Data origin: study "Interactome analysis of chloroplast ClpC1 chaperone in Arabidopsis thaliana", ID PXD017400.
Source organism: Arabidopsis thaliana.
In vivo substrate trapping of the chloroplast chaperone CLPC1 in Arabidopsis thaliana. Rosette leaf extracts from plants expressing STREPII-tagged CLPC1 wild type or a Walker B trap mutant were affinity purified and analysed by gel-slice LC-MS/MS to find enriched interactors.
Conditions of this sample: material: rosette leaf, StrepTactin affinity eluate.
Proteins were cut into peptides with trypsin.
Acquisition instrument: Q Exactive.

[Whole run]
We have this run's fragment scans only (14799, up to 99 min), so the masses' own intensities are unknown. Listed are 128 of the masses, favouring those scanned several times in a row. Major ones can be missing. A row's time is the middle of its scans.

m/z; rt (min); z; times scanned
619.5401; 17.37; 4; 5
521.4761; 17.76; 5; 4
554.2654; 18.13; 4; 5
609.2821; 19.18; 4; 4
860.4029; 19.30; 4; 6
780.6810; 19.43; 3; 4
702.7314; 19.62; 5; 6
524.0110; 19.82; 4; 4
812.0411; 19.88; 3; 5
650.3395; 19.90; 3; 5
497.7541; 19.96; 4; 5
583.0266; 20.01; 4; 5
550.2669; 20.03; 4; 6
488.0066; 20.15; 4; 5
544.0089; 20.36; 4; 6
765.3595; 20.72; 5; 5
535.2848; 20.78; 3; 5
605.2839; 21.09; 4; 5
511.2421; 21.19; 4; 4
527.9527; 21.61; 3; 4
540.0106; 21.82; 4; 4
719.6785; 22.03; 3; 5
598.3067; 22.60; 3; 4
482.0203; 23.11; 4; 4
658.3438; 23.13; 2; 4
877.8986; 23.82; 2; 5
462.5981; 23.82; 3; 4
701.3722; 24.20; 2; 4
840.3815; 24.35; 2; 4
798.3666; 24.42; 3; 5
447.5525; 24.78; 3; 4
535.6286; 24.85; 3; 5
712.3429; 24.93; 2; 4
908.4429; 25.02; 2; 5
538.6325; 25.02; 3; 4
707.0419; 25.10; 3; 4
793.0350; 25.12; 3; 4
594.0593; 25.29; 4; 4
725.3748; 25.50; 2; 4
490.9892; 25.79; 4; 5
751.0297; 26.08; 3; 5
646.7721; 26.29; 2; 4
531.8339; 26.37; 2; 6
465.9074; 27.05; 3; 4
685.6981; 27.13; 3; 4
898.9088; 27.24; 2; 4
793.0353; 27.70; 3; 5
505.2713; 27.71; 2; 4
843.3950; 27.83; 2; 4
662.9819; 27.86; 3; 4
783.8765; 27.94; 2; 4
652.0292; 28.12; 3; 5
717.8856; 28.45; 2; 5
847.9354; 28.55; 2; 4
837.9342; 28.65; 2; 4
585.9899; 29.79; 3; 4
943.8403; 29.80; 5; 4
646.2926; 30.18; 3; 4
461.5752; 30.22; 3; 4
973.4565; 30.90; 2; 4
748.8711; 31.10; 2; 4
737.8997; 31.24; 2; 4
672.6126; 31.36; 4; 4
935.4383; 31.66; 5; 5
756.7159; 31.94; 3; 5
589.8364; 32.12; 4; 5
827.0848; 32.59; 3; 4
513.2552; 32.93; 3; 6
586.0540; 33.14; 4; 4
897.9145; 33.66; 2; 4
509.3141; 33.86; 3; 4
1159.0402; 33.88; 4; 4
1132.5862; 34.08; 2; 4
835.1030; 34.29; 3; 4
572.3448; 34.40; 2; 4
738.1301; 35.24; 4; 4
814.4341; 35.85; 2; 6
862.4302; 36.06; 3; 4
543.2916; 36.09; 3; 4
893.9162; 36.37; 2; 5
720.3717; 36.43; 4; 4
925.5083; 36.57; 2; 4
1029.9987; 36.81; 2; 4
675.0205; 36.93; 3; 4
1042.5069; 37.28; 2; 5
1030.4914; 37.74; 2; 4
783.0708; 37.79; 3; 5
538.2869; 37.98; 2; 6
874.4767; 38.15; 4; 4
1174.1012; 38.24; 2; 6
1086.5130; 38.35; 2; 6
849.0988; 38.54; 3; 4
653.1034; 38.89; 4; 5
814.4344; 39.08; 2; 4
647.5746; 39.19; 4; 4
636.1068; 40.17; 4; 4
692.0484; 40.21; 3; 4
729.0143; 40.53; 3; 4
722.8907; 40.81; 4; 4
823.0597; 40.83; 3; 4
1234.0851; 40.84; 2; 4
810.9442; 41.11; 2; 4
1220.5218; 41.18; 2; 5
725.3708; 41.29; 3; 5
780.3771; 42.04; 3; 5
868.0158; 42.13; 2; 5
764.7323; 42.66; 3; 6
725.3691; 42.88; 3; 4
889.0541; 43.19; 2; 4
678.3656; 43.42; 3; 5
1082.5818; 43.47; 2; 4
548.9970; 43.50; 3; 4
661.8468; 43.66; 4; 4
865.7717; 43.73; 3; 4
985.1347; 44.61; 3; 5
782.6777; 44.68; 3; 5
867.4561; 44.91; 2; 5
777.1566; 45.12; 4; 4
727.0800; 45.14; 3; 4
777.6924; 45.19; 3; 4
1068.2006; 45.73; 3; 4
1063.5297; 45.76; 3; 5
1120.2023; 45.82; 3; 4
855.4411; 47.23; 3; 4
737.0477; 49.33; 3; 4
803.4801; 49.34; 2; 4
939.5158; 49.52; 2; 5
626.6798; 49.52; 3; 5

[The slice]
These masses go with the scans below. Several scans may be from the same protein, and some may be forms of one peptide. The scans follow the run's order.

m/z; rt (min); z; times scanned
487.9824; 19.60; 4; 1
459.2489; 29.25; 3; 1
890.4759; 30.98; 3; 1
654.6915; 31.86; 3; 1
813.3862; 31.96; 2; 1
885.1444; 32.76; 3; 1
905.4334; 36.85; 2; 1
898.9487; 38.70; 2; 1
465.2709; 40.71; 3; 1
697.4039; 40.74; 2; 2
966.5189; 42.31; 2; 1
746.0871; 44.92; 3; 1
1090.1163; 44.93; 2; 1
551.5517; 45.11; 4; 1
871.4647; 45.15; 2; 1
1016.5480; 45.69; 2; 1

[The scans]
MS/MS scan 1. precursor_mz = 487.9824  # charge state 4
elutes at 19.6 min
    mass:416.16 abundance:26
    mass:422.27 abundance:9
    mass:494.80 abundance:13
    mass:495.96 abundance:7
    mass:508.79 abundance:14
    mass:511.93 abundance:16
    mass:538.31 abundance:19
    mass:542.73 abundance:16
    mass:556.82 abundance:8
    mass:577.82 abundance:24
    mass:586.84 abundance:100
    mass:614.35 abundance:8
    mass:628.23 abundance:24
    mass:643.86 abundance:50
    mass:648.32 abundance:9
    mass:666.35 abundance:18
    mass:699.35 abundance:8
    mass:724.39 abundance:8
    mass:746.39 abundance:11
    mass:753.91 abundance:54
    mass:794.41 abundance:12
Fragment ions: 422.27 -> y3 | 666.35 -> y5 | 794.41 -> y7 | 511.93 -> y14+++ | 416.16 -> b3 | 628.23 -> b5 | 542.73 -> b9++ | 648.32 -> y5-H2O
Call: [Formyl]-SYHPDVNKDAGAEDKFK (confidence 25%); alternatively S[Formyl]YHPDVNKDAGAEDKFK (confidence 10%)
Source protein: Uncharacterized protein (C24_LOCUS20762, A0A5S9Y0X2), if the peptide is right

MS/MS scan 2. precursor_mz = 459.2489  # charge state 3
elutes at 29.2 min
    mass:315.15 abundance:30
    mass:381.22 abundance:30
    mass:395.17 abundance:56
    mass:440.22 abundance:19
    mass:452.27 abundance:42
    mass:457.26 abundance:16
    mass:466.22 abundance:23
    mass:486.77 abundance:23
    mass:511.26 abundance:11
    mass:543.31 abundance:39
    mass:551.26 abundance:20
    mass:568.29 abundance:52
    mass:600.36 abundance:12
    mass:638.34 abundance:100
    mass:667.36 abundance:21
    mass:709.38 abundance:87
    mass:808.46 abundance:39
Fragment ions: 381.22 -> y3 | 452.27 -> y4 | 638.34 -> y5 | 709.38 -> y6 | 808.46 -> y7 | 440.22 -> b4 | 568.29 -> b5 | 667.36 -> b6 | 551.26 -> b5-NH3 | 466.22 -> AWAH internal
Call: GPVWQVAWAHPK (confidence 99%)
Source protein: Protein transport protein SEC13 homolog A (SEC13A, Q9SRI1)

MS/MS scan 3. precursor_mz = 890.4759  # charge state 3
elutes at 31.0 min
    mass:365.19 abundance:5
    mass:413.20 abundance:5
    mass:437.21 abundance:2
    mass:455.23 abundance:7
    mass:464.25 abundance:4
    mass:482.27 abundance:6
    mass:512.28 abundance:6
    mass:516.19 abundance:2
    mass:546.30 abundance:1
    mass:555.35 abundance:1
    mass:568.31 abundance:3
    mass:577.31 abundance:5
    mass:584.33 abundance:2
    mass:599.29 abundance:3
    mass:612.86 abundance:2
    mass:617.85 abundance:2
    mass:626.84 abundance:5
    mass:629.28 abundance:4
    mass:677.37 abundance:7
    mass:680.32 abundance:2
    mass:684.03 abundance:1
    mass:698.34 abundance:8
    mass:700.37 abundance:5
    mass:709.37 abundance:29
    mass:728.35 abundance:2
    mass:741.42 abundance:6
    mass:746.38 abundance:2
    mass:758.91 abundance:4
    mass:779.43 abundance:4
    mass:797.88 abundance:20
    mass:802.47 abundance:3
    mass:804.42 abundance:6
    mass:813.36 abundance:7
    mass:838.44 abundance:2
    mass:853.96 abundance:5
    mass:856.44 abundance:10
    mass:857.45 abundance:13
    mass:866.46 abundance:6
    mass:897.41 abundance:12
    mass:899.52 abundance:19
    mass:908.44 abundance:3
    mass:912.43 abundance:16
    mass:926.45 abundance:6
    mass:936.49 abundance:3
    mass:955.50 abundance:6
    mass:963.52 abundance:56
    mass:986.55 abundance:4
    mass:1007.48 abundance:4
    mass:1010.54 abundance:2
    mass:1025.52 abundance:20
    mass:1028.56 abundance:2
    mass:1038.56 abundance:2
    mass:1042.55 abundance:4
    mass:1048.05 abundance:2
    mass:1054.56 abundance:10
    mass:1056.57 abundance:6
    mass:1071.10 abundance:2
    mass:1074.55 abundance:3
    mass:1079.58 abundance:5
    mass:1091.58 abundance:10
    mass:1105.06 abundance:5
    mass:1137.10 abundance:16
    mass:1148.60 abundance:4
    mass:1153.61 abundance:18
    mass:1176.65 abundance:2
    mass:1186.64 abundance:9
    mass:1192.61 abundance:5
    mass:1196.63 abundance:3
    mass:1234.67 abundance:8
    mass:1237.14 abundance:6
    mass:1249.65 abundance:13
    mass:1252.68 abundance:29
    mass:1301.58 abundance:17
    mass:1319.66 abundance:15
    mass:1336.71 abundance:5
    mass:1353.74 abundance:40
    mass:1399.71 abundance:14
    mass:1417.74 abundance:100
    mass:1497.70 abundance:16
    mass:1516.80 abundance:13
Fragment ions: 365.19 -> y3 | 464.25 -> y4 | 779.43 -> y7 | 866.46 -> y8 | 963.52 -> y9 | 482.27 -> y9++ | 1091.58 -> y10 | 546.30 -> y10++ | 1192.61 -> y11 | 1249.65 -> y12 | 1417.74 -> y14 | 709.37 -> y14++ | 1516.80 -> y15 | 758.91 -> y15++ | 986.55 -> y19++ | 1079.58 -> y21++ | 1137.10 -> y22++ | 1186.64 -> y23++ | 1237.14 -> y24++ | 857.45 -> y25+++ | 698.34 -> b7 | 912.43 -> b9 | 1025.52 -> b10 | 1153.61 -> b11 | 577.31 -> b11++ | 1252.68 -> b12 | 626.84 -> b12++ | 853.96 -> b17++ | 802.47 -> y8-CH4SO | 899.52 -> y9-CH4SO | 1074.55 -> y10-NH3 | 1353.74 -> y14-CH4SO | 1399.71 -> y14-H2O | 677.37 -> y14-CH4SO++ | 700.37 -> y14-H2O++ | 1042.55 -> y20-NH3++ | 680.32 -> b7-H2O | 568.31 -> b11-H2O++ | 1234.67 -> b12-H2O | 413.20 -> PTVD internal
Call: VPTVDGEVDLKVPAGTQPSTTLVM[Oxidation]AK (confidence 99%)
Source protein: Uncharacterized protein (C24_LOCUS20762, A0A5S9Y0X2)

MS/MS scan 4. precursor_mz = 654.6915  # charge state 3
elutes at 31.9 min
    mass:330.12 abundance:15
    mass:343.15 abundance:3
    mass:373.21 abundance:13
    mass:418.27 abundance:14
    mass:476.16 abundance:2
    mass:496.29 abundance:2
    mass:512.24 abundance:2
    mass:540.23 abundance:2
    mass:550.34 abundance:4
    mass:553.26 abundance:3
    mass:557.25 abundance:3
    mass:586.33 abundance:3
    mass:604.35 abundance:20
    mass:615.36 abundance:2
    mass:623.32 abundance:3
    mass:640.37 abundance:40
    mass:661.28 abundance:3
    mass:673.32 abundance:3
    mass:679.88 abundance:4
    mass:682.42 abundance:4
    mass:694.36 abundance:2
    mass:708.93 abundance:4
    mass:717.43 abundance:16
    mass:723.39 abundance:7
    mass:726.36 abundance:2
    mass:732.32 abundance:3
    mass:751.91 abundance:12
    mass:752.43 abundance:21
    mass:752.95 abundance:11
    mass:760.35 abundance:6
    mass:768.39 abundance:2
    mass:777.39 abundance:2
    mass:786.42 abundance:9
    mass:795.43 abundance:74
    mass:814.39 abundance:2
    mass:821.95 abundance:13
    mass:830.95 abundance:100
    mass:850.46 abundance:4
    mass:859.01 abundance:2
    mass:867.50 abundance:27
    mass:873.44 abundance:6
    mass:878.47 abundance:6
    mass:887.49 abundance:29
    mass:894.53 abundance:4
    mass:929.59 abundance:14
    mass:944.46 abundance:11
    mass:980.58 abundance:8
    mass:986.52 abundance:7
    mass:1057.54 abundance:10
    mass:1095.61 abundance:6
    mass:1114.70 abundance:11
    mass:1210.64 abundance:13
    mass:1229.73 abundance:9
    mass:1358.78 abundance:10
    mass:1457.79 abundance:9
Fragment ions: 418.27 -> y4 | 604.35 -> y5 | 717.43 -> y6 | 929.59 -> y8 | 1114.70 -> y10 | 1229.73 -> y11 | 615.36 -> y11++ | 1358.78 -> y12 | 679.88 -> y12++ | 723.39 -> y13++ | 751.91 -> y14++ | 795.43 -> y15++ | 830.95 -> y16++ | 887.49 -> y17++ | 373.21 -> b4 | 623.32 -> b13++ | 586.33 -> y5-H2O | 786.42 -> y15-H2O++ | 821.95 -> y16-H2O++ | 878.47 -> y17-H2O++
Call: STIASGSEDGKVIIWTIGK (confidence 99%)
Source protein: Protein transport protein SEC13 homolog A (SEC13A, Q9SRI1)

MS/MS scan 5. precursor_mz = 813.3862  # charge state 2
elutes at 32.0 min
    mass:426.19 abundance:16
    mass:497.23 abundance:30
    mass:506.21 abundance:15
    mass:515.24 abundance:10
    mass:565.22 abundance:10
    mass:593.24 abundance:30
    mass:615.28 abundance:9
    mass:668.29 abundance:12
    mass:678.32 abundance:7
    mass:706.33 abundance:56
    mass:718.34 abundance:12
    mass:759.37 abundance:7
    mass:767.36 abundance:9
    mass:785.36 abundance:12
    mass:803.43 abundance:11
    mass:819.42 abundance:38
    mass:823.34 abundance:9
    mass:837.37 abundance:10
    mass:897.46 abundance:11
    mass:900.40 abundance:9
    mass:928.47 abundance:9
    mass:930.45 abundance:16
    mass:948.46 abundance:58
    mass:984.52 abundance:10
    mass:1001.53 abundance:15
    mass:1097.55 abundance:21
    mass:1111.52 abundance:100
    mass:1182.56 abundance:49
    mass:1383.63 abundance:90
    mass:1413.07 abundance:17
Fragment ions: 506.21 -> y4 | 593.24 -> y5 | 706.33 -> y6 | 819.42 -> y7 | 948.46 -> y8 | 1111.52 -> y9 | 1182.56 -> y10 | 1383.63 -> y12 | 678.32 -> b6 | 930.45 -> y8-H2O | 497.23 -> b5-H2O
Call: EISNAYEILSDDEK (confidence 99%)
Source protein: Uncharacterized protein (C24_LOCUS20762, A0A5S9Y0X2)

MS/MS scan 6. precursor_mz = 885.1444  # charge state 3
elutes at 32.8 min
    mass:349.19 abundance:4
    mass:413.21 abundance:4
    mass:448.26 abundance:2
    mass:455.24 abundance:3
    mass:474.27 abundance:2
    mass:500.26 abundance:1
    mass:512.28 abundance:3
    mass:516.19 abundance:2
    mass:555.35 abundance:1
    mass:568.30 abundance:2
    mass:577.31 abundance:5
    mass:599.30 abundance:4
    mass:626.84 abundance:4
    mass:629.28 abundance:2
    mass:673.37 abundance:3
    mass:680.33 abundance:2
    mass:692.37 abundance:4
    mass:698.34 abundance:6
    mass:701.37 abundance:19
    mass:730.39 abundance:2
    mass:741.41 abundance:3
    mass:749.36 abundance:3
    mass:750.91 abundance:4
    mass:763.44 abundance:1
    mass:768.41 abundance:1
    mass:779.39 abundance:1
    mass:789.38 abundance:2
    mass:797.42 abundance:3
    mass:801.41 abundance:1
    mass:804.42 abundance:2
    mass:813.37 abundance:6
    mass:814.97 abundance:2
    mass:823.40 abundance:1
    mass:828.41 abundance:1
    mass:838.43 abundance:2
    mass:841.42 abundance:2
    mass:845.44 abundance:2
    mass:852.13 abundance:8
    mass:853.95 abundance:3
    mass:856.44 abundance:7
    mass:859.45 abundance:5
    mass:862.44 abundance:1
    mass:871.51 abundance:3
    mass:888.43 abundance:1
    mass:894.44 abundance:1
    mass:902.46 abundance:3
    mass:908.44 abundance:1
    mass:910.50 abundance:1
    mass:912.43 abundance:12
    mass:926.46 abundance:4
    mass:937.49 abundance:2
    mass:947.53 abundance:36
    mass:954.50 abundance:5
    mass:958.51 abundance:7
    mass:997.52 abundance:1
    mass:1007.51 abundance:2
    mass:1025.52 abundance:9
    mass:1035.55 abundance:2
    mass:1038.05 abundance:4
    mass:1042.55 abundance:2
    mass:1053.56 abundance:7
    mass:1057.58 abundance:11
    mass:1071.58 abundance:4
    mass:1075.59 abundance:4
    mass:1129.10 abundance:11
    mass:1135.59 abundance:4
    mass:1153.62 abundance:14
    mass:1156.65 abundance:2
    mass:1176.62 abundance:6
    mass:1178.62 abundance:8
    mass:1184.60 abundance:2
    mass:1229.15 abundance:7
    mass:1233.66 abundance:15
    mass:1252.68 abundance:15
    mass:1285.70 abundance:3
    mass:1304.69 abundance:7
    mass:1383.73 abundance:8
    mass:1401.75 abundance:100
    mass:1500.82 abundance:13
Compared with scan 3, this peptide measures about 15.99 Da lighter. The peaks in common include that scan's b7, b9, b10, b11, b11++, b12, b12++ and b17++. Shifted by that mass, divided by the ion's charge: scan 3's y3 to 349.19, y4 to 448.26, y7 to 763.44, y9 to 947.53, y9++ to 474.27.
Fragment ions: 349.19 -> y3 | 448.26 -> y4 | 763.44 -> y7 | 947.53 -> y9 | 474.27 -> y9++ | 1075.59 -> y10 | 1176.62 -> y11 | 1233.66 -> y12 | 1304.69 -> y13 | 1401.75 -> y14 | 701.37 -> y14++ | 1500.82 -> y15 | 750.91 -> y15++ | 871.51 -> y17++ | 1071.58 -> y21++ | 1129.10 -> y22++ | 1178.62 -> y23++ | 1229.15 -> y24++ | 852.13 -> y25+++ | 512.28 -> b5 | 698.34 -> b7 | 912.43 -> b9 | 1025.52 -> b10 | 1153.62 -> b11 | 577.31 -> b11++ | 1252.68 -> b12 | 626.84 -> b12++ | 853.95 -> b17++ | 1057.58 -> y10-H2O | 1383.73 -> y14-H2O | 692.37 -> y14-H2O++ | 680.33 -> b7-H2O | 779.39 -> b8-H2O | 894.44 -> b9-H2O | 1007.51 -> b10-H2O | 1135.59 -> b11-H2O | 568.30 -> b11-H2O++ | 730.39 -> b15-H2O++ | 845.44 -> b17-NH3++ | 937.49 -> b19-NH3++ | 1038.05 -> b21-H2O++ | 997.52 -> a10 | 413.21 -> PTVD internal
Call: VPTVDGEVDLKVPAGTQPSTTLVMAK (confidence 98%)
Source protein: Uncharacterized protein (C24_LOCUS20762, A0A5S9Y0X2)

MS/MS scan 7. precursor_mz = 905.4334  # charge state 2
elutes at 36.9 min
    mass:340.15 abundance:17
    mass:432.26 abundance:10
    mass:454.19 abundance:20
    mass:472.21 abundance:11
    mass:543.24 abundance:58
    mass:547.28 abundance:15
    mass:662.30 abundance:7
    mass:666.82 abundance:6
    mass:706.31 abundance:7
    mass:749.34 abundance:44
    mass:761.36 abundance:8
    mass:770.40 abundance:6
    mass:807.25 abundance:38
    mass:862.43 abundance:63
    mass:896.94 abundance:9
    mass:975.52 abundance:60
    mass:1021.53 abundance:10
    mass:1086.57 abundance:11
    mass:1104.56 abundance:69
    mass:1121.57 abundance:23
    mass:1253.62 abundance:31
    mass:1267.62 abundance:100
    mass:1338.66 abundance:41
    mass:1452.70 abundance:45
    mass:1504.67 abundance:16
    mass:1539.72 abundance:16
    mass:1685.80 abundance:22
Fragment ions: 432.26 -> y3 | 547.28 -> y4 | 749.34 -> y6 | 862.43 -> y7 | 975.52 -> y8 | 1104.56 -> y9 | 1267.62 -> y10 | 1338.66 -> y11 | 1452.70 -> y12 | 1539.72 -> y13 | 472.21 -> b4 | 543.24 -> b5 | 706.31 -> b6 | 761.36 -> y13-H2O++ | 340.15 -> b3-H2O | 454.19 -> b4-H2O
Call: [Formyl]-EISNAYEILSDDEKR (confidence 85%)
Source protein: Uncharacterized protein (C24_LOCUS20762, A0A5S9Y0X2)

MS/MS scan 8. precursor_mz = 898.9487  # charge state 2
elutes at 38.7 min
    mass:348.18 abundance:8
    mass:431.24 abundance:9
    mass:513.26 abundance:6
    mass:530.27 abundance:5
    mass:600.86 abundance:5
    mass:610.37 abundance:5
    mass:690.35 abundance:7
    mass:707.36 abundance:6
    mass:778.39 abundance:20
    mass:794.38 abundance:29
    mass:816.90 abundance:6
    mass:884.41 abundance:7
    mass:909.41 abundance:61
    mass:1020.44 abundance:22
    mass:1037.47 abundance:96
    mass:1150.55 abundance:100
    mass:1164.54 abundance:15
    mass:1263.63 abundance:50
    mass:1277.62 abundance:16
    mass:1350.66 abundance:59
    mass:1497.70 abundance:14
Fragment ions: 431.24 -> y4 | 707.36 -> y6 | 794.38 -> y7 | 909.41 -> y8 | 1037.47 -> y9 | 1150.55 -> y10 | 1263.63 -> y11 | 1350.66 -> y12 | 1020.44 -> y9-NH3
Call: VAEFSLLQDSFEANAR (confidence 99%)
Source protein: Pentatricopeptide repeat-containing protein At1g01970 (At1g01970, Q9LPC4)

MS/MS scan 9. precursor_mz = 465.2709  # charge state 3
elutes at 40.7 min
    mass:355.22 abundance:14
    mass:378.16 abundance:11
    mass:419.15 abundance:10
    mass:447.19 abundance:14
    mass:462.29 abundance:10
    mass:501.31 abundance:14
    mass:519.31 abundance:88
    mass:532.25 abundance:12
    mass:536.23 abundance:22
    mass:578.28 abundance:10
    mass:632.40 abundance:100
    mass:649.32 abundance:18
Fragment ions: 462.29 -> y4 | 519.31 -> y5 | 632.40 -> y6 | 578.28 -> b5 | 649.32 -> b6 | 501.31 -> y5-H2O | 378.16 -> YVD internal
Call: ISYVDAILGTTLK (confidence 90%)
Source protein: Uncharacterized protein (C24_LOCUS20762, A0A5S9Y0X2)

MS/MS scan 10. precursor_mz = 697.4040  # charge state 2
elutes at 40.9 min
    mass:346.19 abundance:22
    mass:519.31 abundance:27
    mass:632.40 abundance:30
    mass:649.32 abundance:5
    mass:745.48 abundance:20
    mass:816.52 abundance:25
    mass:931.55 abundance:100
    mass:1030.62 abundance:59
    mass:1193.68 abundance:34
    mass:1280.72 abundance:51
The same neutral mass as scan 9, at another charge and at about the same time. Shared peaks include scan 9's b6, y5 and y6.
Fragment ions: 519.31 -> y5 | 632.40 -> y6 | 745.48 -> y7 | 816.52 -> y8 | 931.55 -> y9 | 1030.62 -> y10 | 1193.68 -> y11 | 1280.72 -> y12 | 649.32 -> b6
Call: ISYVDAILGTTLK (confidence 99%)
Source protein: Uncharacterized protein (C24_LOCUS20762, A0A5S9Y0X2)

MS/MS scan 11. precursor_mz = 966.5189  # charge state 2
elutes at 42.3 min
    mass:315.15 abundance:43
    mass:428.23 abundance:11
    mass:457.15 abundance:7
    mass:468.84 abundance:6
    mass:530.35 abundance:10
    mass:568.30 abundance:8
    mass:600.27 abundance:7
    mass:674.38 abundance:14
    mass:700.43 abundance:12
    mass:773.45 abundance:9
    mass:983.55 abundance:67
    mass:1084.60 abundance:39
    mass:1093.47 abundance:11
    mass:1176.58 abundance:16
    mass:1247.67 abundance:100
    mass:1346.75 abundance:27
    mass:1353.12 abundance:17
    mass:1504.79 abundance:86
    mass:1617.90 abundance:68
Fragment ions: 700.43 -> y7 | 983.55 -> y10 | 1084.60 -> y11 | 1247.67 -> y12 | 1346.75 -> y13 | 1504.79 -> y15 | 1617.90 -> y16 | 428.23 -> b3 | 568.30 -> b5-H2O
Call: WQIGTVYTPADAVAQALK (confidence 90%)
Source protein: Initiation factor 4F subunit (DUF1350) (T18D12_110, Q9M236)

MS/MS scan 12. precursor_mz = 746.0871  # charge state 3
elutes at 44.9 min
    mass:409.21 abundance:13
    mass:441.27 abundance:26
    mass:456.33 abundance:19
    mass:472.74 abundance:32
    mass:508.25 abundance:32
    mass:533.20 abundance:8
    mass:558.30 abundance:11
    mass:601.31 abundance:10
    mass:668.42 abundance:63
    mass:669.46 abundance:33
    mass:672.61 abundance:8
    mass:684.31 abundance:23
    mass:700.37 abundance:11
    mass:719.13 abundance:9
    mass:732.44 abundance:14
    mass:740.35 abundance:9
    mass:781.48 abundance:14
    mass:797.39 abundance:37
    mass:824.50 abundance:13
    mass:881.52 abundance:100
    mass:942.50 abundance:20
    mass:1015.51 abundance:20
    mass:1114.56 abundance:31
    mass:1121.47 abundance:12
Fragment ions: 781.48 -> y7 | 684.31 -> b7 | 797.39 -> b8 | 472.74 -> b9++ | 1015.51 -> b10 | 508.25 -> b10++ | 1114.56 -> b11 | 441.27 -> VIEV internal
Call: [Carbamidomethyl]-RGGSPGDLFAVIEVIPDPVLK (confidence 25%); alternatively RGGSPGD[Carbamidomethyl]LFAVIEVIPDPVLK (confidence 10%)
Source protein: Uncharacterized protein (C24_LOCUS20762, A0A5S9Y0X2), if the peptide is right

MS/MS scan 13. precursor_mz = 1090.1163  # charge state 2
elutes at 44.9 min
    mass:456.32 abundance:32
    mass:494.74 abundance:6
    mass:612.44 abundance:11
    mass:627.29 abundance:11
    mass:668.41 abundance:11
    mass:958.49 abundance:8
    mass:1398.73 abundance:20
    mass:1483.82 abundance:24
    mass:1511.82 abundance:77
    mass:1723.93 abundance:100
Fragment ions: 456.32 -> y4 | 668.41 -> y6 | 627.29 -> b7 | 958.49 -> b10 | 1398.73 -> b14 | 1511.82 -> b15 | 1723.93 -> b17
Call: RGGSPGDLFAVIEVIPDPVLK (confidence 90%)
Source protein: Uncharacterized protein (C24_LOCUS20762, A0A5S9Y0X2)

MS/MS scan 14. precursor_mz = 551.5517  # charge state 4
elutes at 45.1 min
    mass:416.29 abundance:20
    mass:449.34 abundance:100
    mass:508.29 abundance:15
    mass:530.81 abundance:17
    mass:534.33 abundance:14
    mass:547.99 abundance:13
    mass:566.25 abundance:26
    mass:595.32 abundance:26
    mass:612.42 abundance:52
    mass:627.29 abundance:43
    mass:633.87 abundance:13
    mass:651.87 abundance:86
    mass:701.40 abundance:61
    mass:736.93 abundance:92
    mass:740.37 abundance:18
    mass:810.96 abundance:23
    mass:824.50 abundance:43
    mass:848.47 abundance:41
Fragment ions: 416.29 -> y3 | 612.42 -> y5 | 848.47 -> y7 | 530.81 -> y9++ | 595.32 -> y10++ | 651.87 -> y11++ | 701.40 -> y12++ | 736.93 -> y13++ | 566.25 -> b7-H2O
Call: GGSPGDLFAVIEVIPDPVLKR with an aluminium ion in place of three protons (+23.958 Da); the site is not settled (confidence 40%)
Source protein: Uncharacterized protein (C24_LOCUS20762, A0A5S9Y0X2), if the peptide is right

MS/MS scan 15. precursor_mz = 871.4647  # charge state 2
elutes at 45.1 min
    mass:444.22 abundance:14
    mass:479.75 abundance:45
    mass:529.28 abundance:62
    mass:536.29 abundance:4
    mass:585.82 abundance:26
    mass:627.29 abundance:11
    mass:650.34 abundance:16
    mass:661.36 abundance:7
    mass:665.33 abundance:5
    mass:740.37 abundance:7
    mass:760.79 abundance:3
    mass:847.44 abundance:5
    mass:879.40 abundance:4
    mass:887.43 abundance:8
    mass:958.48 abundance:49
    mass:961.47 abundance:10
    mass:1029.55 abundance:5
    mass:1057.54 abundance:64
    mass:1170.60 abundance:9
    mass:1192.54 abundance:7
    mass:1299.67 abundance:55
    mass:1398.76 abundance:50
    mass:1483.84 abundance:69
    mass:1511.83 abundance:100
Relative to scan 13, this peptide measures about 437.30 Da lighter. Recurring here: that scan's b7, b10, b14 and b15.
Fragment ions: 627.29 -> b7 | 740.37 -> b8 | 887.43 -> b9 | 444.22 -> b9++ | 958.48 -> b10 | 479.75 -> b10++ | 1057.54 -> b11 | 529.28 -> b11++ | 585.82 -> b12++ | 1299.67 -> b13 | 650.34 -> b13++ | 1398.76 -> b14 | 1511.83 -> b15 | 1029.55 -> a11 | 1483.84 -> a15
Call: RGGSPGDLFAVIEVIPD (confidence 99%)
Source protein: Uncharacterized protein (C24_LOCUS20762, A0A5S9Y0X2)

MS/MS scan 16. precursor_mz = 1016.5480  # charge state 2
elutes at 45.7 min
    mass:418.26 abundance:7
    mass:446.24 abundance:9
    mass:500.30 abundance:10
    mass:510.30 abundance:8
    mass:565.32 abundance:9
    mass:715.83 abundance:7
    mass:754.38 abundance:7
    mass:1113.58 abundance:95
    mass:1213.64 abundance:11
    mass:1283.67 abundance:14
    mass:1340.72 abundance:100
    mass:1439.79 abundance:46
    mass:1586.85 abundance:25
Fragment ions: 510.30 -> y4 | 1113.58 -> y9 | 1283.67 -> y11 | 1340.72 -> y12 | 1439.79 -> y13 | 1586.85 -> y14 | 446.24 -> b5
Call: FLGGAFVGAVPELTYSYLK (confidence 90%)
Source protein: Initiation factor 4F subunit (DUF1350) (T18D12_110, Q9M236)

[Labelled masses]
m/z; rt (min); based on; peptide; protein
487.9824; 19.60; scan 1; [Formyl]-SYHPDVNKDAGAEDKFK (only a guess); Uncharacterized protein (A0A5S9Y0X2), if the peptide is right
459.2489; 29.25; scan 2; GPVWQVAWAHPK; SEC13A
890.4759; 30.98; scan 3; VPTVDGEVDLKVPAGTQPSTTLVM[Oxidation]AK; Uncharacterized protein (A0A5S9Y0X2)
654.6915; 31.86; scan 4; STIASGSEDGKVIIWTIGK; SEC13A
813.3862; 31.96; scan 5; EISNAYEILSDDEK; Uncharacterized protein (A0A5S9Y0X2)
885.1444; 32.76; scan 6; VPTVDGEVDLKVPAGTQPSTTLVMAK; Uncharacterized protein (A0A5S9Y0X2)
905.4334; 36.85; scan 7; [Formyl]-EISNAYEILSDDEKR; Uncharacterized protein (A0A5S9Y0X2)
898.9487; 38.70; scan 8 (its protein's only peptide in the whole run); VAEFSLLQDSFEANAR; At1g01970 (rests on one peptide)
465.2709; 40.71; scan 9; ISYVDAILGTTLK; Uncharacterized protein (A0A5S9Y0X2)
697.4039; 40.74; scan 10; ISYVDAILGTTLK; Uncharacterized protein (A0A5S9Y0X2)
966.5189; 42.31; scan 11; WQIGTVYTPADAVAQALK; Initiation factor 4F subunit (DUF1350) (Q9M236)
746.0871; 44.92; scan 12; [Carbamidomethyl]-RGGSPGDLFAVIEVIPDPVLK (only a guess); Uncharacterized protein (A0A5S9Y0X2), if the peptide is right
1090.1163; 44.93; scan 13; RGGSPGDLFAVIEVIPDPVLK; Uncharacterized protein (A0A5S9Y0X2)
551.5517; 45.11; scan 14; GGSPGDLFAVIEVIPDPVLKR, carrying an aluminium ion in place of three protons (+23.958 Da) at an undetermined site (only a guess); Uncharacterized protein (A0A5S9Y0X2), if the peptide is right
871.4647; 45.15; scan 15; RGGSPGDLFAVIEVIPD; Uncharacterized protein (A0A5S9Y0X2)
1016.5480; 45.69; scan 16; FLGGAFVGAVPELTYSYLK; Initiation factor 4F subunit (DUF1350) (Q9M236)

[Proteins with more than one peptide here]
- Scans 2 and 4: 2 peptides of Protein transport protein SEC13 homolog A (SEC13A, Q9SRI1). These scans cover residues 57-68 and 227-245 of its 302 residues.
- Scans 3, 5, 6, 7, 9, 10, 13 and 15: 6 peptides of Uncharacterized protein (C24_LOCUS20762, A0A5S9Y0X2). These scans cover residues 147-161, 345-365 and 377-415 of its 466 residues. Scans 1, 12 and 14 may belong here too.
- Scans 11 and 16: 2 peptides of Initiation factor 4F subunit (DUF1350) (T18D12_110, Q9M236). These scans cover residues 68-86 and 333-350 of its 373 residues.